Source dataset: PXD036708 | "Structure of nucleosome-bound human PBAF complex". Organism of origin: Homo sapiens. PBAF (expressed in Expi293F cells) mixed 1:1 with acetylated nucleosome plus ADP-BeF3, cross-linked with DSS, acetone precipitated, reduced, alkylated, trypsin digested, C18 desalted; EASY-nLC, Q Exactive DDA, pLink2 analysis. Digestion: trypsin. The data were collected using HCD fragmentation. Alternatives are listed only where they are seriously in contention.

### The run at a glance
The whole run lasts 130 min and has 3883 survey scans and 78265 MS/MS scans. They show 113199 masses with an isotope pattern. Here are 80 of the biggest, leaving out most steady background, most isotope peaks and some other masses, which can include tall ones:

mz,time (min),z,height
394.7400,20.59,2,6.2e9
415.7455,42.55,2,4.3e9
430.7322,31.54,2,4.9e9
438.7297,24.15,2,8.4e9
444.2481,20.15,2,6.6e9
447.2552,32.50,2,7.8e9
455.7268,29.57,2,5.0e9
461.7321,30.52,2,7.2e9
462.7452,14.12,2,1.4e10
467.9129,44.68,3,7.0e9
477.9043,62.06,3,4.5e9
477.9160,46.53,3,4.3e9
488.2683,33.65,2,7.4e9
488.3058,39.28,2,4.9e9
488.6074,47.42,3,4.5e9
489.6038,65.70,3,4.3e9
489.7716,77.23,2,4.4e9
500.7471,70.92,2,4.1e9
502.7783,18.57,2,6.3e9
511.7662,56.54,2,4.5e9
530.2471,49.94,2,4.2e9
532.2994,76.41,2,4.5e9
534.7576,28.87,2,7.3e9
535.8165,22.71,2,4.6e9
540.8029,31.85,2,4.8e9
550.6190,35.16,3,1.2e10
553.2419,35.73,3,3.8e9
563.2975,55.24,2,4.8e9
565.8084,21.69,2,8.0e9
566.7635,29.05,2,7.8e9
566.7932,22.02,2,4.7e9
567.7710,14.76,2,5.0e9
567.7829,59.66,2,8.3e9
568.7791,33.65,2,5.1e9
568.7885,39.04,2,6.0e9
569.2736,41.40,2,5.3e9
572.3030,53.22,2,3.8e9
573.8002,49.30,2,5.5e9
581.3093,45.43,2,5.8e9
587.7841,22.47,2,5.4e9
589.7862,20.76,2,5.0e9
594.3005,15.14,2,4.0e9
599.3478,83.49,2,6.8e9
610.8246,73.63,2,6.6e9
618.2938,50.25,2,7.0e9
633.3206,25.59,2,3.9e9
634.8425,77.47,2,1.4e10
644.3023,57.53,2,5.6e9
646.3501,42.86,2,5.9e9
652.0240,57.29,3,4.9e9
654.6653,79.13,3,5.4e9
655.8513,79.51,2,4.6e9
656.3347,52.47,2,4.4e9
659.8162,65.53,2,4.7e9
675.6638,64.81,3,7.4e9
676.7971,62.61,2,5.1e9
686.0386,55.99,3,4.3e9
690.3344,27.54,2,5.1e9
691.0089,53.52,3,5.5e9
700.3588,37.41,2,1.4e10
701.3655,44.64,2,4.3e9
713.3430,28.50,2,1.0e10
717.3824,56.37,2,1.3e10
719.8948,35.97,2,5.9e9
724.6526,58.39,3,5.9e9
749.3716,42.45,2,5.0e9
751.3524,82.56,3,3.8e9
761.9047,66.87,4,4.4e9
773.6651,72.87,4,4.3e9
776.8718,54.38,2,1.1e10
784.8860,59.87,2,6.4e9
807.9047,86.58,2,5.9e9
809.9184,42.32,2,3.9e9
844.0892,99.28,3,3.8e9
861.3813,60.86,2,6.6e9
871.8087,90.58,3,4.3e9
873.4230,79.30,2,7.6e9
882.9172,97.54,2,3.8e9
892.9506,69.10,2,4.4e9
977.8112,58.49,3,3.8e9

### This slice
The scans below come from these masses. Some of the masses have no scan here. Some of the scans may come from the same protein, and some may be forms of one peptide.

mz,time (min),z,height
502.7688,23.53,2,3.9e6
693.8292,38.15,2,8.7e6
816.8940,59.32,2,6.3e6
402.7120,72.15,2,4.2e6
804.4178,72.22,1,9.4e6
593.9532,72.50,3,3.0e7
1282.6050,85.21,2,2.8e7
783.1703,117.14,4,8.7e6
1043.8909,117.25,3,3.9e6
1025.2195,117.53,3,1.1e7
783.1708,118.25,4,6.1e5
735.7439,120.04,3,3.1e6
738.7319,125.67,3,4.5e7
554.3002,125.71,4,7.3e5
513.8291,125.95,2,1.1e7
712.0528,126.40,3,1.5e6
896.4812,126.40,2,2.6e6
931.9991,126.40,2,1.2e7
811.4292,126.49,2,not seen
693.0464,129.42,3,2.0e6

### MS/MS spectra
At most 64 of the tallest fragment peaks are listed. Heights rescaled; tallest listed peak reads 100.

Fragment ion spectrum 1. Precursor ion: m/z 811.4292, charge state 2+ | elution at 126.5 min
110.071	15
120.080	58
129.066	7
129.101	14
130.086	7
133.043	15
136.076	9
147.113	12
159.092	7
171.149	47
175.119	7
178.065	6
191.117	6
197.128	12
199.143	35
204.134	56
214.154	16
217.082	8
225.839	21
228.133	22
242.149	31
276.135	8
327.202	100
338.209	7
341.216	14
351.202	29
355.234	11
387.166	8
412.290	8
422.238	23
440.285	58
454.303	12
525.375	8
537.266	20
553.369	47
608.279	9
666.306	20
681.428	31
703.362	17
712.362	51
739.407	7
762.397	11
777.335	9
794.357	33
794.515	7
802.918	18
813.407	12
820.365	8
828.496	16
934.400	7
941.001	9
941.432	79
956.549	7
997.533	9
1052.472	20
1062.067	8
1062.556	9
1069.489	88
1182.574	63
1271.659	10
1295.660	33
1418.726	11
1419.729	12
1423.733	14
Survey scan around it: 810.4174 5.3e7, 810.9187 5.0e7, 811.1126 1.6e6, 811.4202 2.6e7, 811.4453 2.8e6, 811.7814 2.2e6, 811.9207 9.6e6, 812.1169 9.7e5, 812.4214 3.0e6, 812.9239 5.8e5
Hits:
- VVQLLQFQEDAFGK - 99%
Marked peaks: 147.11 is y1 | 204.13 is y2 | 351.20 is y3 | 422.24 is y4 | 537.27 is y5 | 666.31 is y6 | 941.43 is y8 | 1069.49 is y9 | 1182.57 is y10 | 1295.66 is y11 | 712.36 is y12^2 | 199.14 is b2 | 327.20 is b3 | 440.29 is b4 | 553.37 is b5 | 681.43 is b6 | 828.50 is b7 | 956.55 is b8 | 1271.66 is b11 | 1418.73 is b12 | 129.10 is y1-18 | 130.09 is y1-17 | 777.34 is y7-17 | 1052.47 is y9-17 | 703.36 is y12-18^2 | 171.15 is a2 | 412.29 is a4 | 525.38 is a5 | 802.92 is p-17^2 | 214.15 is internal QL-28 | 228.13 is internal VQ | 242.15 is internal QL | 276.14 is internal QF | 341.22 is internal VQL | 355.23 is internal QLL | 454.30 is internal VQLL | 120.08 is immonium F | 1419.73 is b12 isotope

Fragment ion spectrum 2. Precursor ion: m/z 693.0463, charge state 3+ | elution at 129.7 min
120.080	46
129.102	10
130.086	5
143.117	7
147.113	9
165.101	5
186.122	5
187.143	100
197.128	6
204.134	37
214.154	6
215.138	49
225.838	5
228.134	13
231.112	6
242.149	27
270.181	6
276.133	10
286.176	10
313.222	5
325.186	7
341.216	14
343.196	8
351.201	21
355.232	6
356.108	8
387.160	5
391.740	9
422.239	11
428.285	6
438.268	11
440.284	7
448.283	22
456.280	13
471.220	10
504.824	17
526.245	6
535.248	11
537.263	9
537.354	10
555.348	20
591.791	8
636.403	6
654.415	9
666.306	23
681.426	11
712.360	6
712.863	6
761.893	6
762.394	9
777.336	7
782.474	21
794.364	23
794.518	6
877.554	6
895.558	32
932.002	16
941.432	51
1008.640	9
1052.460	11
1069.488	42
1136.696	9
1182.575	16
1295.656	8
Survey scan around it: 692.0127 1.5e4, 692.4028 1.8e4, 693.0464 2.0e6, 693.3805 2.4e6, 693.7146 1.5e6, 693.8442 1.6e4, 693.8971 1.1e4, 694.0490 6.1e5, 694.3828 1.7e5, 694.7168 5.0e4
Compared with scan 1, the neutral mass is about 455.27 Da heavier. The peaks in common include that scan's y4, y5, y6, y8, y9, y10, y11 and y12^2. Shifted by that mass: scan 1's b2 to 654.42 (b7 here), b3 to 782.47 (b8 here), b4 to 895.56 (b9 here), b5 to 1008.64 (b10 here), b6 to 1136.70 (b11 here).
Hits:
- TLAGLVVQLLQFQEDAFGK - 99%
Marked peaks: 147.11 is y1 | 204.13 is y2 | 351.20 is y3 | 422.24 is y4 | 537.26 is y5 | 666.31 is y6 | 794.36 is y7 | 941.43 is y8 | 471.22 is y8^2 | 1069.49 is y9 | 535.25 is y9^2 | 1182.58 is y10 | 591.79 is y10^2 | 1295.66 is y11 | 712.36 is y12^2 | 761.89 is y13^2 | 932.00 is y17^2 | 215.14 is b2 | 286.18 is b3 | 343.20 is b4 | 456.28 is b5 | 555.35 is b6 | 654.42 is b7 | 782.47 is b8 | 895.56 is b9 | 1008.64 is b10 | 1136.70 is b11 | 129.10 is y1-18 | 130.09 is y1-17 | 186.12 is y2-18 | 777.34 is y7-17 | 1052.46 is y9-17 | 526.25 is y9-18^2 | 197.13 is b2-18 | 325.19 is b4-18 | 438.27 is b5-18 | 636.40 is b7-18 | 877.55 is b9-18 | 187.14 is a2 | 428.29 is a5 | 214.15 is internal QL-28 | 228.13 is internal VQ | 242.15 is internal QL | 270.18 is internal GLV | 276.13 is internal QF | 341.22 is internal VQL | 355.23 is internal QLL | 440.28 is internal LVVQ | 120.08 is immonium F | 712.86 is y12^2 isotope | 762.39 is y13^2 isotope

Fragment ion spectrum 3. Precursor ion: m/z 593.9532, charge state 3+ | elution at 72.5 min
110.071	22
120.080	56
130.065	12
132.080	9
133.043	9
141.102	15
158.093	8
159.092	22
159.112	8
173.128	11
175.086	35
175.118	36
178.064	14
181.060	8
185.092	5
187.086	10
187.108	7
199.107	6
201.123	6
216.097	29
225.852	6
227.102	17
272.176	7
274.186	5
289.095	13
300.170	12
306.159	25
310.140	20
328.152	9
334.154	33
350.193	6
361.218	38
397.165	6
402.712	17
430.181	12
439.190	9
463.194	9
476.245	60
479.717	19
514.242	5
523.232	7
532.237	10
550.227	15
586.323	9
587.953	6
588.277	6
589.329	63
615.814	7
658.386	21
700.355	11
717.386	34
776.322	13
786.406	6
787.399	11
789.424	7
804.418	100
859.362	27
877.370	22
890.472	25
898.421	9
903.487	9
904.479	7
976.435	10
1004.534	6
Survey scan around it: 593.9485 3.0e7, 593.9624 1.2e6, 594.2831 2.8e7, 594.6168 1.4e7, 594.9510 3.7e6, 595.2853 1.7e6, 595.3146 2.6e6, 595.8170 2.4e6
Hits:
- FWESPETVSQLDSVR - 99%
Marked peaks: 175.12 is y1 | 274.19 is y2 | 361.22 is y3 | 476.25 is y4 | 589.33 is y5 | 717.39 is y6 | 804.42 is y7 | 402.71 is y7^2 | 903.49 is y8 | 1004.53 is y9 | 615.81 is y11^2 | 334.15 is b2 | 463.19 is b3 | 550.23 is b4 | 776.32 is b6 | 877.37 is b7 | 976.44 is b8 | 158.09 is y1-17 | 700.36 is y6-17 | 350.19 is y6-18^2 | 786.41 is y7-18 | 859.36 is b7-18 | 306.16 is a2 | 587.95 is p-18^3 | 588.28 is p-17^3 | 159.11 is internal VS-28 | 173.13 is internal TV-28 | 185.09 is internal SP | 187.11 is internal VS | 199.11 is internal PE-28 | 201.12 is internal TV | 216.10 is internal SQ | 227.10 is internal PE | 120.08 is immonium F | 159.09 is immonium W

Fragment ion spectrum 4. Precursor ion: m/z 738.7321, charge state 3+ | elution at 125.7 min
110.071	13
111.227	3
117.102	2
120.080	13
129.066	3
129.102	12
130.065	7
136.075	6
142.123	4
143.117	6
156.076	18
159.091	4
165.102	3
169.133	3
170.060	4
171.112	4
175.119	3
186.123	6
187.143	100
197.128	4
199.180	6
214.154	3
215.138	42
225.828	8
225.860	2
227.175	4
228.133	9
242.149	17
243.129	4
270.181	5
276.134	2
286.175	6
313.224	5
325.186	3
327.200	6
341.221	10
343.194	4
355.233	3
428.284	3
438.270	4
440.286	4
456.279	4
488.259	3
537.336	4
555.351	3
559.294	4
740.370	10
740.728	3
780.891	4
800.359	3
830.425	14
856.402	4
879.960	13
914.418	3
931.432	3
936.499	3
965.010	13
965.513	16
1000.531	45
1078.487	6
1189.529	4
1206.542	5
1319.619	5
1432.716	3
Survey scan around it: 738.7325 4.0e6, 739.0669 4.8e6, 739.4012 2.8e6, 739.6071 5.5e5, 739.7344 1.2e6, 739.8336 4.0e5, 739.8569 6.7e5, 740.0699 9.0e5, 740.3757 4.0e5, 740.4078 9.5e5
Against scan 2, this peptide measures about 137.06 Da heavier. The peaks in common include scan 2's b2, b3, b4, b5 and b6. Moved by the same mass: that scan's y3 to 488.26 (y4 here), y4 to 559.29 (y5 here), y7 to 931.43 (y8 here), y8 to 1078.49 (y9 here), y9 to 1206.54 (y10 here).
Hits:
- TLAGLVVQLLQFQEDAFGKH - 99%
Marked peaks: 156.08 is y1 | 488.26 is y4 | 559.29 is y5 | 931.43 is y8 | 1078.49 is y9 | 1206.54 is y10 | 1432.72 is y12 | 780.89 is y13^2 | 830.43 is y14^2 | 879.96 is y15^2 | 936.50 is y16^2 | 965.01 is y17^2 | 1000.53 is y18^2 | 215.14 is b2 | 286.18 is b3 | 343.19 is b4 | 456.28 is b5 | 555.35 is b6 | 1189.53 is y10-17 | 197.13 is b2-18 | 325.19 is b4-18 | 438.27 is b5-18 | 537.34 is b6-18 | 187.14 is a2 | 428.28 is a5 | 129.07 is internal AG | 143.12 is internal GL-28 | 171.11 is internal GL | 186.12 is internal GK | 199.18 is internal LL-28 | 214.15 is internal QL-28 | 227.18 is internal LL | 228.13 is internal VQ | 242.15 is internal QL | 270.18 is internal GLV | 276.13 is internal QF | 327.20 is internal VVQ | 355.23 is internal QLL | 440.29 is internal LVVQ | 110.07 is immonium H | 120.08 is immonium F | 965.51 is y17^2 isotope

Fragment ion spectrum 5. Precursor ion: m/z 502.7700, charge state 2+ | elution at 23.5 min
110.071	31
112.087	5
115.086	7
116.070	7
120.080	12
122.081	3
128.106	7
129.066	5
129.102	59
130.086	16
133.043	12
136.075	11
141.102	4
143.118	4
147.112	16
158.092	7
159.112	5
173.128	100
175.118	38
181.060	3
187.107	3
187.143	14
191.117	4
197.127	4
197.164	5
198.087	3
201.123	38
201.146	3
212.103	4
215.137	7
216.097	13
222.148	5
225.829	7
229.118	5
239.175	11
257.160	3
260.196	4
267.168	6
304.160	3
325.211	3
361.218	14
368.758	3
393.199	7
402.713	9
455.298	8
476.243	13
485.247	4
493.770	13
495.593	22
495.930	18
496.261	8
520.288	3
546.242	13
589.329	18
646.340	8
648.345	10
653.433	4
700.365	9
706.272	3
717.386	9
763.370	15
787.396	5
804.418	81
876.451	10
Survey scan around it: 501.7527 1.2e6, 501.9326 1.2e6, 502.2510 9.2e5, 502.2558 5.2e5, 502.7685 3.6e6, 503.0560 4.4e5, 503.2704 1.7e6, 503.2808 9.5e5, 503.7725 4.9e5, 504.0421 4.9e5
Compared with scan 3, the neutral mass is about 775.31 Da lighter. Recurring here: that scan's y1, y3, y4, y5, y6, y7 and y7^2. Shifted by that mass: that scan's b8 to 201.12 (b2 here).
Hits:
- TVSQLDSVR - 99%
Marked peaks: 175.12 is y1 | 361.22 is y3 | 476.24 is y4 | 589.33 is y5 | 717.39 is y6 | 804.42 is y7 | 402.71 is y7^2 | 201.12 is b2 | 158.09 is y1-17 | 257.16 is y2-17 | 700.37 is y6-17 | 787.40 is y7-17 | 173.13 is a2 | 159.11 is internal VS-28 | 187.11 is internal VS | 198.09 is internal SQ-18 | 216.10 is internal SQ | 229.12 is internal LD | 112.09 is immonium R-17

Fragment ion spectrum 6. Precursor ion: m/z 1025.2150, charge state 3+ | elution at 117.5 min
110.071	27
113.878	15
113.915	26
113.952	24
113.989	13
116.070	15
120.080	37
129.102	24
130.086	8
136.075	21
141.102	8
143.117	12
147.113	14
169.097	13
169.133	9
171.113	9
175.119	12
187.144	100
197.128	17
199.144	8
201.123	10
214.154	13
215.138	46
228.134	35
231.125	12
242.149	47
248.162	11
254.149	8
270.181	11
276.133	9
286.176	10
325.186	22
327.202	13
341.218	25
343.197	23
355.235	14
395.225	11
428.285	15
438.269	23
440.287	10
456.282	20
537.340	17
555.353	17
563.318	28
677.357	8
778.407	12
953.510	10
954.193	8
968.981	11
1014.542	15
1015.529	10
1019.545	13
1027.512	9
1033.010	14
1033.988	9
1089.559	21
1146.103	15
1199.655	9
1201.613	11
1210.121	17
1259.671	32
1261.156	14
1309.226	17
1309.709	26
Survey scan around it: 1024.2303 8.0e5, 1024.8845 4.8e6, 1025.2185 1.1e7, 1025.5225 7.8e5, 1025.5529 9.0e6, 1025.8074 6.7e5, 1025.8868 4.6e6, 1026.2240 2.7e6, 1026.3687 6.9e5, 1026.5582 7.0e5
Hits:
- TLAGLVVQLLQFQEDAFGKHVTNPAFTK as its M+1 isotope - 99%
Marked peaks: 147.11 is y1 | 248.16 is y2 | 395.23 is y3 | 563.32 is y5 | 677.36 is y6 | 778.41 is y7 | 1014.54 is y9 | 1199.66 is y11 | 968.98 is y17^2 | 1033.01 is y18^2 | 1089.56 is y19^2 | 1146.10 is y20^2 | 1210.12 is y21^2 | 1259.67 is y22^2 | 953.51 is y26^3 | 215.14 is b2 | 286.18 is b3 | 343.20 is b4 | 456.28 is b5 | 555.35 is b6 | 129.10 is y1-18 | 130.09 is y1-17 | 116.07 is y2-17^2 | 1201.61 is y21-17^2 | 197.13 is b2-18 | 325.19 is b4-18 | 438.27 is b5-18 | 537.34 is b6-18 | 187.14 is a2 | 428.29 is a5 | 141.10 is internal PA-28 | 143.12 is internal GL-28 | 169.10 is internal PA | 171.11 is internal GL | 199.14 is internal VV | 201.12 is internal VT | 214.15 is internal QL-28 | 228.13 is internal VQ | 242.15 is internal QL | 270.18 is internal GLV | 276.13 is internal QF | 327.20 is internal VVQ | 341.22 is internal VQL | 355.24 is internal QLL | 440.29 is internal LVVQ | 110.07 is immonium H | 120.08 is immonium F

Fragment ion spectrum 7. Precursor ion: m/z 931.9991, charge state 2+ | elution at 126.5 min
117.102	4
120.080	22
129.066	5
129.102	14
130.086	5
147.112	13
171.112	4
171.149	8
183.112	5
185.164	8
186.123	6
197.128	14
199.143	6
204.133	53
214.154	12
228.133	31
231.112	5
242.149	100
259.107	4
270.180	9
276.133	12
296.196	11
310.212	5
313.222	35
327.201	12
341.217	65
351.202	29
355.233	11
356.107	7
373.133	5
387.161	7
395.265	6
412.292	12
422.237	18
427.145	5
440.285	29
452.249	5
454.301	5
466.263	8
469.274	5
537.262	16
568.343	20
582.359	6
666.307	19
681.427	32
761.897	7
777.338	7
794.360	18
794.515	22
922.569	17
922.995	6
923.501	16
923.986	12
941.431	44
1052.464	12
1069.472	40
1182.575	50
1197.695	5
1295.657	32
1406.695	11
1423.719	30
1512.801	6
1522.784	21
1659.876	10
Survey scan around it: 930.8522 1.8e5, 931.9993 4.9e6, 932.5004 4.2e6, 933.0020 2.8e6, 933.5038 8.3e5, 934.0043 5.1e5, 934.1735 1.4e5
Against scan 2, the neutral mass is about 214.13 Da lighter. The peaks in common include that scan's y4, y5, y6, y7, y8, y10, y11 and y13^2. Moved by the same mass: that scan's b4 to 129.07 (b2 here), b5 to 242.15 (b3 here), b6 to 341.22 (b4 here), b7 to 440.29 (b5 here), b8 to 568.34 (b6 here).
Hits:
- AGLVVQLLQFQEDAFGK - 99%
Marked peaks: 147.11 is y1 | 204.13 is y2 | 351.20 is y3 | 422.24 is y4 | 537.26 is y5 | 666.31 is y6 | 794.36 is y7 | 941.43 is y8 | 1182.58 is y10 | 1295.66 is y11 | 1423.72 is y12 | 1522.78 is y13 | 761.90 is y13^2 | 129.07 is b2 | 242.15 is b3 | 341.22 is b4 | 440.29 is b5 | 568.34 is b6 | 681.43 is b7 | 794.52 is b8 | 922.57 is b9 | 1197.70 is b11 | 1512.80 is b14 | 1659.88 is b15 | 129.10 is y1-18 | 130.09 is y1-17 | 186.12 is y2-18 | 777.34 is y7-17 | 1052.46 is y9-17 | 1406.70 is y12-17 | 214.15 is a3 | 313.22 is a4 | 412.29 is a5 | 923.00 is p-18^2 | 171.11 is internal GL | 171.15 is internal VV-28 | 199.14 is internal VV | 228.13 is internal VQ | 270.18 is internal GLV | 276.13 is internal QF | 327.20 is internal VVQ | 355.23 is internal QLL | 373.13 is internal QED | 454.30 is internal VQLL | 120.08 is immonium F

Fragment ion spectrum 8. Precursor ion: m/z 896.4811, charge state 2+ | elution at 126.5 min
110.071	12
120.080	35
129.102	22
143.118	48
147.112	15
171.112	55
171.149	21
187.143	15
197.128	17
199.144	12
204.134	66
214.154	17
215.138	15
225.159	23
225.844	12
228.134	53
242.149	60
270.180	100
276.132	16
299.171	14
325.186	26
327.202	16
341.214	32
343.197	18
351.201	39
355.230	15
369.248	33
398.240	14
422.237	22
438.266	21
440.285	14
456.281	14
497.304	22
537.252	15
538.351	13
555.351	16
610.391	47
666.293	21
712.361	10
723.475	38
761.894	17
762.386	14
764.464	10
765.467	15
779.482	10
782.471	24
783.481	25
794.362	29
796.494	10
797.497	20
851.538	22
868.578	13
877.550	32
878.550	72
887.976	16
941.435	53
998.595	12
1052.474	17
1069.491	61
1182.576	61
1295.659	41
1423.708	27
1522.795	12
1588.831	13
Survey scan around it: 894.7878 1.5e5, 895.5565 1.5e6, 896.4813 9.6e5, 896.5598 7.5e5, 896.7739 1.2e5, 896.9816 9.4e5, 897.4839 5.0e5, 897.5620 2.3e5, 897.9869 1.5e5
Compared with scan 7, this peptide measures about 71.04 Da lighter. The two peak together, so the shorter may have broken off the longer in the ion source. The peaks in common include scan 7's y4, y7, y8, y10, y11, y12, y13 and y13^2. Shifted by that mass: that scan's b3 to 171.11 (b2 here), b4 to 270.18 (b3 here), b5 to 369.25 (b4 here), b6 to 497.30 (b5 here), b7 to 610.39 (b6 here).
Hits:
- GLVVQLLQFQEDAFGK - 99%
Marked peaks: 147.11 is y1 | 204.13 is y2 | 351.20 is y3 | 422.24 is y4 | 794.36 is y7 | 941.44 is y8 | 1069.49 is y9 | 1182.58 is y10 | 1295.66 is y11 | 1423.71 is y12 | 712.36 is y12^2 | 1522.80 is y13 | 761.89 is y13^2 | 171.11 is b2 | 270.18 is b3 | 369.25 is b4 | 497.30 is b5 | 610.39 is b6 | 723.48 is b7 | 851.54 is b8 | 998.60 is b9 | 1588.83 is b14 | 129.10 is y1-18 | 1052.47 is y9-17 | 143.12 is a2 | 887.98 is p-17^2 | 171.15 is internal VV-28 | 199.14 is internal VV | 214.15 is internal QL-28 | 228.13 is internal VQ | 242.15 is internal QL | 276.13 is internal QF | 327.20 is internal VVQ | 341.21 is internal VQL | 355.23 is internal QLL | 440.29 is internal LVVQ | 120.08 is immonium F

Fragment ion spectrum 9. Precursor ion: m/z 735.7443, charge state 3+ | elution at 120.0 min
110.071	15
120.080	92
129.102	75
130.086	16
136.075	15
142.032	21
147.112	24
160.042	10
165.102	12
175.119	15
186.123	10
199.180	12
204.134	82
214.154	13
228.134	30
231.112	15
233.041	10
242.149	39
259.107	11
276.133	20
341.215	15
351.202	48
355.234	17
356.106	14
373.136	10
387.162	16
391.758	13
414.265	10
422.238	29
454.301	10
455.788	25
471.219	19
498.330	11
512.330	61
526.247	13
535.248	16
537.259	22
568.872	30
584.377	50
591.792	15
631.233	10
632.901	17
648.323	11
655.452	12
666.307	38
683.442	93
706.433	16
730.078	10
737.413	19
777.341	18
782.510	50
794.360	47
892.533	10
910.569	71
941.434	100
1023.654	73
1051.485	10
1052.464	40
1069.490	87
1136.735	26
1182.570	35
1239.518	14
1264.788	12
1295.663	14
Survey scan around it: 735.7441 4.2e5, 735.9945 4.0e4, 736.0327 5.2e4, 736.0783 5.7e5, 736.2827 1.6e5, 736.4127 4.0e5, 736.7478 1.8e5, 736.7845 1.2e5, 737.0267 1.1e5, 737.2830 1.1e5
Relative to scan 2, this peptide measures about 128.09 Da heavier. The peaks in common include that scan's y7, y8, y8^2, y9, y9^2, y10, y10^2 and y11. Moved by the same mass: scan 2's b3 to 414.27 (b4 here), b5 to 584.38 (b6 here), b6 to 683.44 (b7 here), b7 to 782.51 (b8 here), b8 to 910.57 (b9 here).
Hits:
- KTLAGLVVQLLQFQEDAFGK - 99%
Marked peaks: 147.11 is y1 | 204.13 is y2 | 351.20 is y3 | 422.24 is y4 | 537.26 is y5 | 666.31 is y6 | 794.36 is y7 | 941.43 is y8 | 471.22 is y8^2 | 1069.49 is y9 | 535.25 is y9^2 | 1182.57 is y10 | 591.79 is y10^2 | 1295.66 is y11 | 414.27 is b4 | 584.38 is b6 | 683.44 is b7 | 782.51 is b8 | 391.76 is b8^2 | 910.57 is b9 | 455.79 is b9^2 | 1023.65 is b10 | 512.33 is b10^2 | 1136.74 is b11 | 568.87 is b11^2 | 1264.79 is b12 | 632.90 is b12^2 | 706.43 is b13^2 | 129.10 is y1-18 | 130.09 is y1-17 | 186.12 is y2-18 | 777.34 is y7-17 | 1051.49 is y9-18 | 1052.46 is y9-17 | 526.25 is y9-18^2 | 655.45 is a7 | 214.15 is internal QL-28 | 228.13 is internal VQ | 242.15 is internal QL | 276.13 is internal QF | 341.22 is internal VQL | 355.23 is internal QLL | 373.14 is internal QED | 454.30 is internal VQLL | 120.08 is immonium F

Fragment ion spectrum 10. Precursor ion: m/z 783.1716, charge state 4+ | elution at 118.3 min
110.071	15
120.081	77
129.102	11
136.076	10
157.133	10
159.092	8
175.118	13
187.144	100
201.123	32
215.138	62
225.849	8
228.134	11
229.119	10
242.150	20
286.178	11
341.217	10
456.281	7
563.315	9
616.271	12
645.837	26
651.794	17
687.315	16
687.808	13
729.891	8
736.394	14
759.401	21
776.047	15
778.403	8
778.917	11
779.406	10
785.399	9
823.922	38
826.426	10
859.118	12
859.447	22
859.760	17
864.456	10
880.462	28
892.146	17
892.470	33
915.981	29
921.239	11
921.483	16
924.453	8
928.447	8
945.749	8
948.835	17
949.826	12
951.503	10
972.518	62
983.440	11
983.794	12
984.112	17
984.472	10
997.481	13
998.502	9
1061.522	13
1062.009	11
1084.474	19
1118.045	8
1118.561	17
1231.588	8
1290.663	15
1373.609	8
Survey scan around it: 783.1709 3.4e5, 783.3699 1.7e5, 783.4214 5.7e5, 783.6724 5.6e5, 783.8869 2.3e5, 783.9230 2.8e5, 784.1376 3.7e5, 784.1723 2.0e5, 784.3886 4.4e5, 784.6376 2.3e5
Hits:
- TLAGLVVQLLQFQEDAFGK(+57.02)HVTNPAFTK - 15%
- TLAGLVVQLLQFQEDAFGKH(+57.02)VTNPAFTK - 15%
- TLAGLVVQLLQFQE(+57.02)DAFGKHVTNPAFTK - 5%
Marked peaks (first sequence): 563.32 is y5 | 778.40 is y7 | 997.48 is y17^2 | 1061.52 is y18^2 | 1118.05 is y19^2 | 859.12 is y22^3 | 892.15 is y23^3 | 948.84 is y25^3 | 972.52 is y26^3 | 215.14 is b2 | 286.18 is b3 | 456.28 is b5 | 129.10 is y1-18 | 187.14 is a2 | 778.92 is p-17^4 | 242.15 is internal LAG | 341.22 is internal VQL | 110.07 is immonium H | 120.08 is immonium F | 859.45 is y22^3 isotope

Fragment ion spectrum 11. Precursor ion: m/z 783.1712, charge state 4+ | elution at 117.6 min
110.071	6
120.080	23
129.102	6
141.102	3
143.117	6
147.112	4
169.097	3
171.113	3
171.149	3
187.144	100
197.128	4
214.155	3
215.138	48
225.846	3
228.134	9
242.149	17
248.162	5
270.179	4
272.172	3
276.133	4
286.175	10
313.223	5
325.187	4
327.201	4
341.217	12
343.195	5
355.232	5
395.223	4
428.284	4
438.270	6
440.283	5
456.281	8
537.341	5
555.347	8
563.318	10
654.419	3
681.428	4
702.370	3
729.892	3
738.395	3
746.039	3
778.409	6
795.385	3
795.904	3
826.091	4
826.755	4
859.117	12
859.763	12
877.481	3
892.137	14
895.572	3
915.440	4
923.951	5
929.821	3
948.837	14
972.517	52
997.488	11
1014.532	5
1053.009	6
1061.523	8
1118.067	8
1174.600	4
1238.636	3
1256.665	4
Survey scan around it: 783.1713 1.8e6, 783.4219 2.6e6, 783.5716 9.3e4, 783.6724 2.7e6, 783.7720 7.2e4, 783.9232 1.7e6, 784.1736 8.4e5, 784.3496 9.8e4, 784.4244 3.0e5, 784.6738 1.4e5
Compared with scan 4, this peptide measures about 915.48 Da heavier. Shared peaks include scan 4's b2, b3, b4, b5 and b6. Moved by the same mass, divided by the ion's charge: scan 4's y13^2 to 1238.64 (y21^2 here).
Hits:
- TLAGLVVQLLQFQEDAFGK(+57.02)HVTNPAFTK - 70%
Marked peaks: 147.11 is y1 | 248.16 is y2 | 395.22 is y3 | 563.32 is y5 | 778.41 is y7 | 877.48 is y8 | 1014.53 is y9 | 1256.67 is y11 | 702.37 is y12^2 | 923.95 is y16^2 | 997.49 is y17^2 | 1061.52 is y18^2 | 1118.07 is y19^2 | 1174.60 is y20^2 | 1238.64 is y21^2 | 826.09 is y21^3 | 859.12 is y22^3 | 892.14 is y23^3 | 929.82 is y24^3 | 948.84 is y25^3 | 972.52 is y26^3 | 215.14 is b2 | 286.18 is b3 | 343.20 is b4 | 456.28 is b5 | 555.35 is b6 | 654.42 is b7 | 895.57 is b9 | 129.10 is y1-18 | 915.44 is y16-17^2 | 1053.01 is y18-17^2 | 197.13 is b2-18 | 325.19 is b4-18 | 438.27 is b5-18 | 537.34 is b6-18 | 187.14 is a2 | 428.28 is a5 | 141.10 is internal PA-28 | 143.12 is internal GL-28 | 169.10 is internal PA | 171.11 is internal GL | 214.16 is internal QL-28 | 228.13 is internal VQ | 242.15 is internal QL | 270.18 is internal GLV | 276.13 is internal QF | 327.20 is internal VVQ | 341.22 is internal VQL | 355.23 is internal QLL | 440.28 is internal LVVQ | 110.07 is immonium H | 120.08 is immonium F

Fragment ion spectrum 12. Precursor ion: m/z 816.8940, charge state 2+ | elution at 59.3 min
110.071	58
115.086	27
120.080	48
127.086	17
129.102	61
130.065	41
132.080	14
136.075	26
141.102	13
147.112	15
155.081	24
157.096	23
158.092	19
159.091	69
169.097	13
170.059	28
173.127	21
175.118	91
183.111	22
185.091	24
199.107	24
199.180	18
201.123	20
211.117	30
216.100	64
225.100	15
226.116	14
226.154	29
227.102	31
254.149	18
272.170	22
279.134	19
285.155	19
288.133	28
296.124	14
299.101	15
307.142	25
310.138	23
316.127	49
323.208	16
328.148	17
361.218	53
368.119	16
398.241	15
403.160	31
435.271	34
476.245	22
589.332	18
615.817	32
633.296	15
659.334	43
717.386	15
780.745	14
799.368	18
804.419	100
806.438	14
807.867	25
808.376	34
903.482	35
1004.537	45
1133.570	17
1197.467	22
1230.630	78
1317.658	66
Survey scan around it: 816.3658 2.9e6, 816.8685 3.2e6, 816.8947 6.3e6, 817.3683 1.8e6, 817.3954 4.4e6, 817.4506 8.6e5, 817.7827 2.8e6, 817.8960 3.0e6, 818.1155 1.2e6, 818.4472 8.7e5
Against scan 3, this peptide measures about 147.06 Da lighter. The peaks in common include scan 3's y3, y4, y5, y6, y7, y8, y9 and y11^2. Moved by the same mass: that scan's b3 to 316.13 (b2 here), b4 to 403.16 (b3 here).
Hits:
- WESPETVSQLDSVR - 99%
Marked peaks: 175.12 is y1 | 361.22 is y3 | 476.25 is y4 | 589.33 is y5 | 717.39 is y6 | 804.42 is y7 | 903.48 is y8 | 1004.54 is y9 | 1133.57 is y10 | 1230.63 is y11 | 615.82 is y11^2 | 1317.66 is y12 | 659.33 is y12^2 | 316.13 is b2 | 403.16 is b3 | 158.09 is y1-17 | 288.13 is a2 | 808.38 is p-17^2 | 157.10 is internal SP-28 | 173.13 is internal TV-28 | 183.11 is internal TV-18 | 185.09 is internal SP | 199.11 is internal PE-28 | 201.12 is internal TV | 227.10 is internal PE | 310.14 is internal PET-18 | 328.15 is internal PET | 159.09 is immonium W

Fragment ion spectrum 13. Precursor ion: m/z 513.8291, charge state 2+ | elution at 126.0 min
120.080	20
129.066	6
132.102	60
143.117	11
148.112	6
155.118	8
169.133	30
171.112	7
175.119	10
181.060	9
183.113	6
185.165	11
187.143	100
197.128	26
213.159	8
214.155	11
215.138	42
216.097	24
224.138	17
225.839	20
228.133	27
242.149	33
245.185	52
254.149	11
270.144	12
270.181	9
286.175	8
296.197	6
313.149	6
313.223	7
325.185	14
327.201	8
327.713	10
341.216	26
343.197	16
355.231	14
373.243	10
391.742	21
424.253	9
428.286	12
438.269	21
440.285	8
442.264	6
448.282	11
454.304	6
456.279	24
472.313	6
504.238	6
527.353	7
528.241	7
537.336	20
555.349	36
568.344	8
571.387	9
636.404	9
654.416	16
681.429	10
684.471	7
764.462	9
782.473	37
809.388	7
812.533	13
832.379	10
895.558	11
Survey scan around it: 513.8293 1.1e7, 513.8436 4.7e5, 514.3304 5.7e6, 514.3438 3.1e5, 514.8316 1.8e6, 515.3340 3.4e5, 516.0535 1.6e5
Against scan 2, the neutral mass is about 1050.47 Da lighter. Shared peaks include scan 2's b2, b3, b4, b5, b6, b7, b8 and b9. Moved by the same mass: that scan's y10 to 132.10 (y1 here), y11 to 245.19 (y2 here).
Hits:
- TLAGLVVQLL - 99%
Marked peaks: 132.10 is y1 | 245.19 is y2 | 373.24 is y3 | 472.31 is y4 | 215.14 is b2 | 286.18 is b3 | 343.20 is b4 | 456.28 is b5 | 555.35 is b6 | 654.42 is b7 | 782.47 is b8 | 895.56 is b9 | 355.23 is y3-18 | 454.30 is y4-18 | 197.13 is b2-18 | 325.19 is b4-18 | 438.27 is b5-18 | 537.34 is b6-18 | 636.40 is b7-18 | 764.46 is b8-18 | 187.14 is a2 | 428.29 is a5 | 527.35 is a6 | 129.07 is internal AG | 143.12 is internal GL-28 | 171.11 is internal GL | 185.17 is internal LV-28 | 213.16 is internal LV | 214.16 is internal QL-28 | 228.13 is internal VQ | 242.15 is internal QL | 270.18 is internal GLV | 327.20 is internal VVQ | 341.22 is internal VQL | 440.29 is internal LVVQ

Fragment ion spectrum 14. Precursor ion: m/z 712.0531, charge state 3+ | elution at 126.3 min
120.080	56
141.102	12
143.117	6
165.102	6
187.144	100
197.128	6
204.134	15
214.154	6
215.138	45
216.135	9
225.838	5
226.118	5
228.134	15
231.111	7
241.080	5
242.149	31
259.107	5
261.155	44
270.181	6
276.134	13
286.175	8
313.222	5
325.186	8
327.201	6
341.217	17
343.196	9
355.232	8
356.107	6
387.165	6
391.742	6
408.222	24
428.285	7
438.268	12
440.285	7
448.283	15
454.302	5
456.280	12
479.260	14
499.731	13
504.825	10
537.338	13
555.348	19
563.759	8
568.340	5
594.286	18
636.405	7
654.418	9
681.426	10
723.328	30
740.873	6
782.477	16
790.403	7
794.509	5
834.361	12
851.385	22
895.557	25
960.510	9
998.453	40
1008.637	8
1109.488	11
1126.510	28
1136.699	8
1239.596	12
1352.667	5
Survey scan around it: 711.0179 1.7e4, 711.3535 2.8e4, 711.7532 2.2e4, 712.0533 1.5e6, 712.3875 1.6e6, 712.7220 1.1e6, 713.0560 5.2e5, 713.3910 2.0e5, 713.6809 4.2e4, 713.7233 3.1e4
Hits: unknown

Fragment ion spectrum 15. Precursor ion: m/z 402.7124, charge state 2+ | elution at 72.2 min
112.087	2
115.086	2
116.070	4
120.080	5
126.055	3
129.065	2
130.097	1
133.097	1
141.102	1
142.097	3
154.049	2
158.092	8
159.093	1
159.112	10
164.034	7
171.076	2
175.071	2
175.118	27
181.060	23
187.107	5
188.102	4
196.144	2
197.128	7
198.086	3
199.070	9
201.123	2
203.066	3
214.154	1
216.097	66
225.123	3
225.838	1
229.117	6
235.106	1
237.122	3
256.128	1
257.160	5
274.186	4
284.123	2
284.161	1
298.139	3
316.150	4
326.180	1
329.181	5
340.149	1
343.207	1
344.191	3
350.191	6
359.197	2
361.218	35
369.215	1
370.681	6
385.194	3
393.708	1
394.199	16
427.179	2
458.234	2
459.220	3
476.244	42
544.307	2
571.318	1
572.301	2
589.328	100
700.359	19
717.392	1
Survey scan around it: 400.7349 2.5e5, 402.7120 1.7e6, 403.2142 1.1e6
Relative to scan 5, this peptide measures about 200.12 Da lighter. The peaks in common include scan 5's y1, y3, y4, y5 and y6.
Hits:
- SQLDSVR - 99%
Marked peaks: 175.12 is y1 | 274.19 is y2 | 361.22 is y3 | 476.24 is y4 | 589.33 is y5 | 717.39 is y6 | 359.20 is y6^2 | 216.10 is b2 | 329.18 is b3 | 158.09 is y1-17 | 257.16 is y2-17 | 343.21 is y3-18 | 344.19 is y3-17 | 458.23 is y4-18 | 459.22 is y4-17 | 571.32 is y5-18 | 572.30 is y5-17 | 700.36 is y6-17 | 350.19 is y6-18^2 | 198.09 is b2-18 | 199.07 is b2-17 | 427.18 is b4-17 | 188.10 is a2 | 393.71 is p-18^2 | 394.20 is p-17^2 | 159.11 is internal SV-28 | 175.07 is internal DS-28 | 187.11 is internal SV | 201.12 is internal LD-28 | 203.07 is internal DS | 229.12 is internal LD | 298.14 is internal LDS-18 | 316.15 is internal LDS | 112.09 is immonium R-17

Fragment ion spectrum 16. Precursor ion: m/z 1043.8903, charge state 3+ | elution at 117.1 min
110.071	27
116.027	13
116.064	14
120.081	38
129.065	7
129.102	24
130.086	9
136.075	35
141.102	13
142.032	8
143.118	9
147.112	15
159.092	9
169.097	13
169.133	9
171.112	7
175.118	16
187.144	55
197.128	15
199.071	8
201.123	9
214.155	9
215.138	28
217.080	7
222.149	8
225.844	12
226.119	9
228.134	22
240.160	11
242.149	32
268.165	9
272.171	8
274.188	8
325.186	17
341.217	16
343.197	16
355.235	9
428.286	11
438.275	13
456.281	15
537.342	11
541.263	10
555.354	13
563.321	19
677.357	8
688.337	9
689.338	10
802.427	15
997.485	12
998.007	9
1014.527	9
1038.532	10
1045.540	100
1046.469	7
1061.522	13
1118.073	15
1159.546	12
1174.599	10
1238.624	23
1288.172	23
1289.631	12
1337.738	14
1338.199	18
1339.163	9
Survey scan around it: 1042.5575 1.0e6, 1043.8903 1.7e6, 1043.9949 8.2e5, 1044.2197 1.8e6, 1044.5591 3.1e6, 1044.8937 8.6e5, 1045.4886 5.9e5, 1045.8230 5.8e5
Hits:
- TLAGLVVQLLQFQEDAFGK(+57.02)HVTNPAFTK - 25%
- TLAGLVVQLLQFQE(+57.02)DAFGKHVTNPAFTK - 5%
Marked peaks (first sequence): 147.11 is y1 | 563.32 is y5 | 677.36 is y6 | 1014.53 is y9 | 997.49 is y17^2 | 1061.52 is y18^2 | 1118.07 is y19^2 | 1174.60 is y20^2 | 1238.62 is y21^2 | 1288.17 is y22^2 | 215.14 is b2 | 343.20 is b4 | 456.28 is b5 | 555.35 is b6 | 129.10 is y1-18 | 130.09 is y1-17 | 197.13 is b2-18 | 268.17 is b3-18 | 325.19 is b4-18 | 438.28 is b5-18 | 537.34 is b6-18 | 187.14 is a2 | 428.29 is a5 | 129.07 is internal AG | 141.10 is internal PA-28 | 143.12 is internal GL-28 | 169.10 is internal PA | 171.11 is internal GL | 201.12 is internal VT | 214.16 is internal QL-28 | 228.13 is internal VQ | 242.15 is internal QL | 341.22 is internal VQL | 355.24 is internal QLL | 110.07 is immonium H | 120.08 is immonium F

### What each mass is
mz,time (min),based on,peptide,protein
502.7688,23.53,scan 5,TVSQLDSVR,SMARCC1
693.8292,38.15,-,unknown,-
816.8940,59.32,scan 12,WESPETVSQLDSVR,SMARCC1
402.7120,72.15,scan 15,SQLDSVR,SMARCC1
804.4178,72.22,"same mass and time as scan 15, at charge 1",SQLDSVR,SMARCC1
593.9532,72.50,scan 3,FWESPETVSQLDSVR,SMARCC1
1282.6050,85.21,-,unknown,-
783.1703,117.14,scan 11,TLAGLVVQLLQFQEDAFGK(+57.02)HVTNPAFTK (uncertain),"SMARCC1, if the peptide is right"
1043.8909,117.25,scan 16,TLAGLVVQLLQFQEDAFGK(+57.02)HVTNPAFTK (only a guess),"SMARCC1, if the peptide is right"
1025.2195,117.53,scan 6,TLAGLVVQLLQFQEDAFGKHVTNPAFTK as its M+1 isotope,SMARCC1
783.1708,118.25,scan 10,TLAGLVVQLLQFQEDAFGK(+57.02)HVTNPAFTK (only a guess),"SMARCC1, if the peptide is right"
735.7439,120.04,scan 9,KTLAGLVVQLLQFQEDAFGK,SMARCC1
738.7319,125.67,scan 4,TLAGLVVQLLQFQEDAFGKH,SMARCC1
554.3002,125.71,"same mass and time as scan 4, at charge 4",TLAGLVVQLLQFQEDAFGKH,SMARCC1
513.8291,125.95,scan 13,TLAGLVVQLL,SMARCC1
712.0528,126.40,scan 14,unknown,-
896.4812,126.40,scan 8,GLVVQLLQFQEDAFGK,SMARCC1
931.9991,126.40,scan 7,AGLVVQLLQFQEDAFGK,SMARCC1
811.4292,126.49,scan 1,VVQLLQFQEDAFGK,SMARCC1
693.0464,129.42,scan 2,TLAGLVVQLLQFQEDAFGK,SMARCC1

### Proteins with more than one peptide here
- Scans 1, 2, 3, 4, 5, 6, 7, 8, 9, 12, 13 and 15: 12 peptides of SWI/SNF complex subunit SMARCC1 (SMARCC1, Q92922). These scans cover residues 42-56 and 75-103 of its 1105 residues. Scans 10, 11 and 16 may belong here too.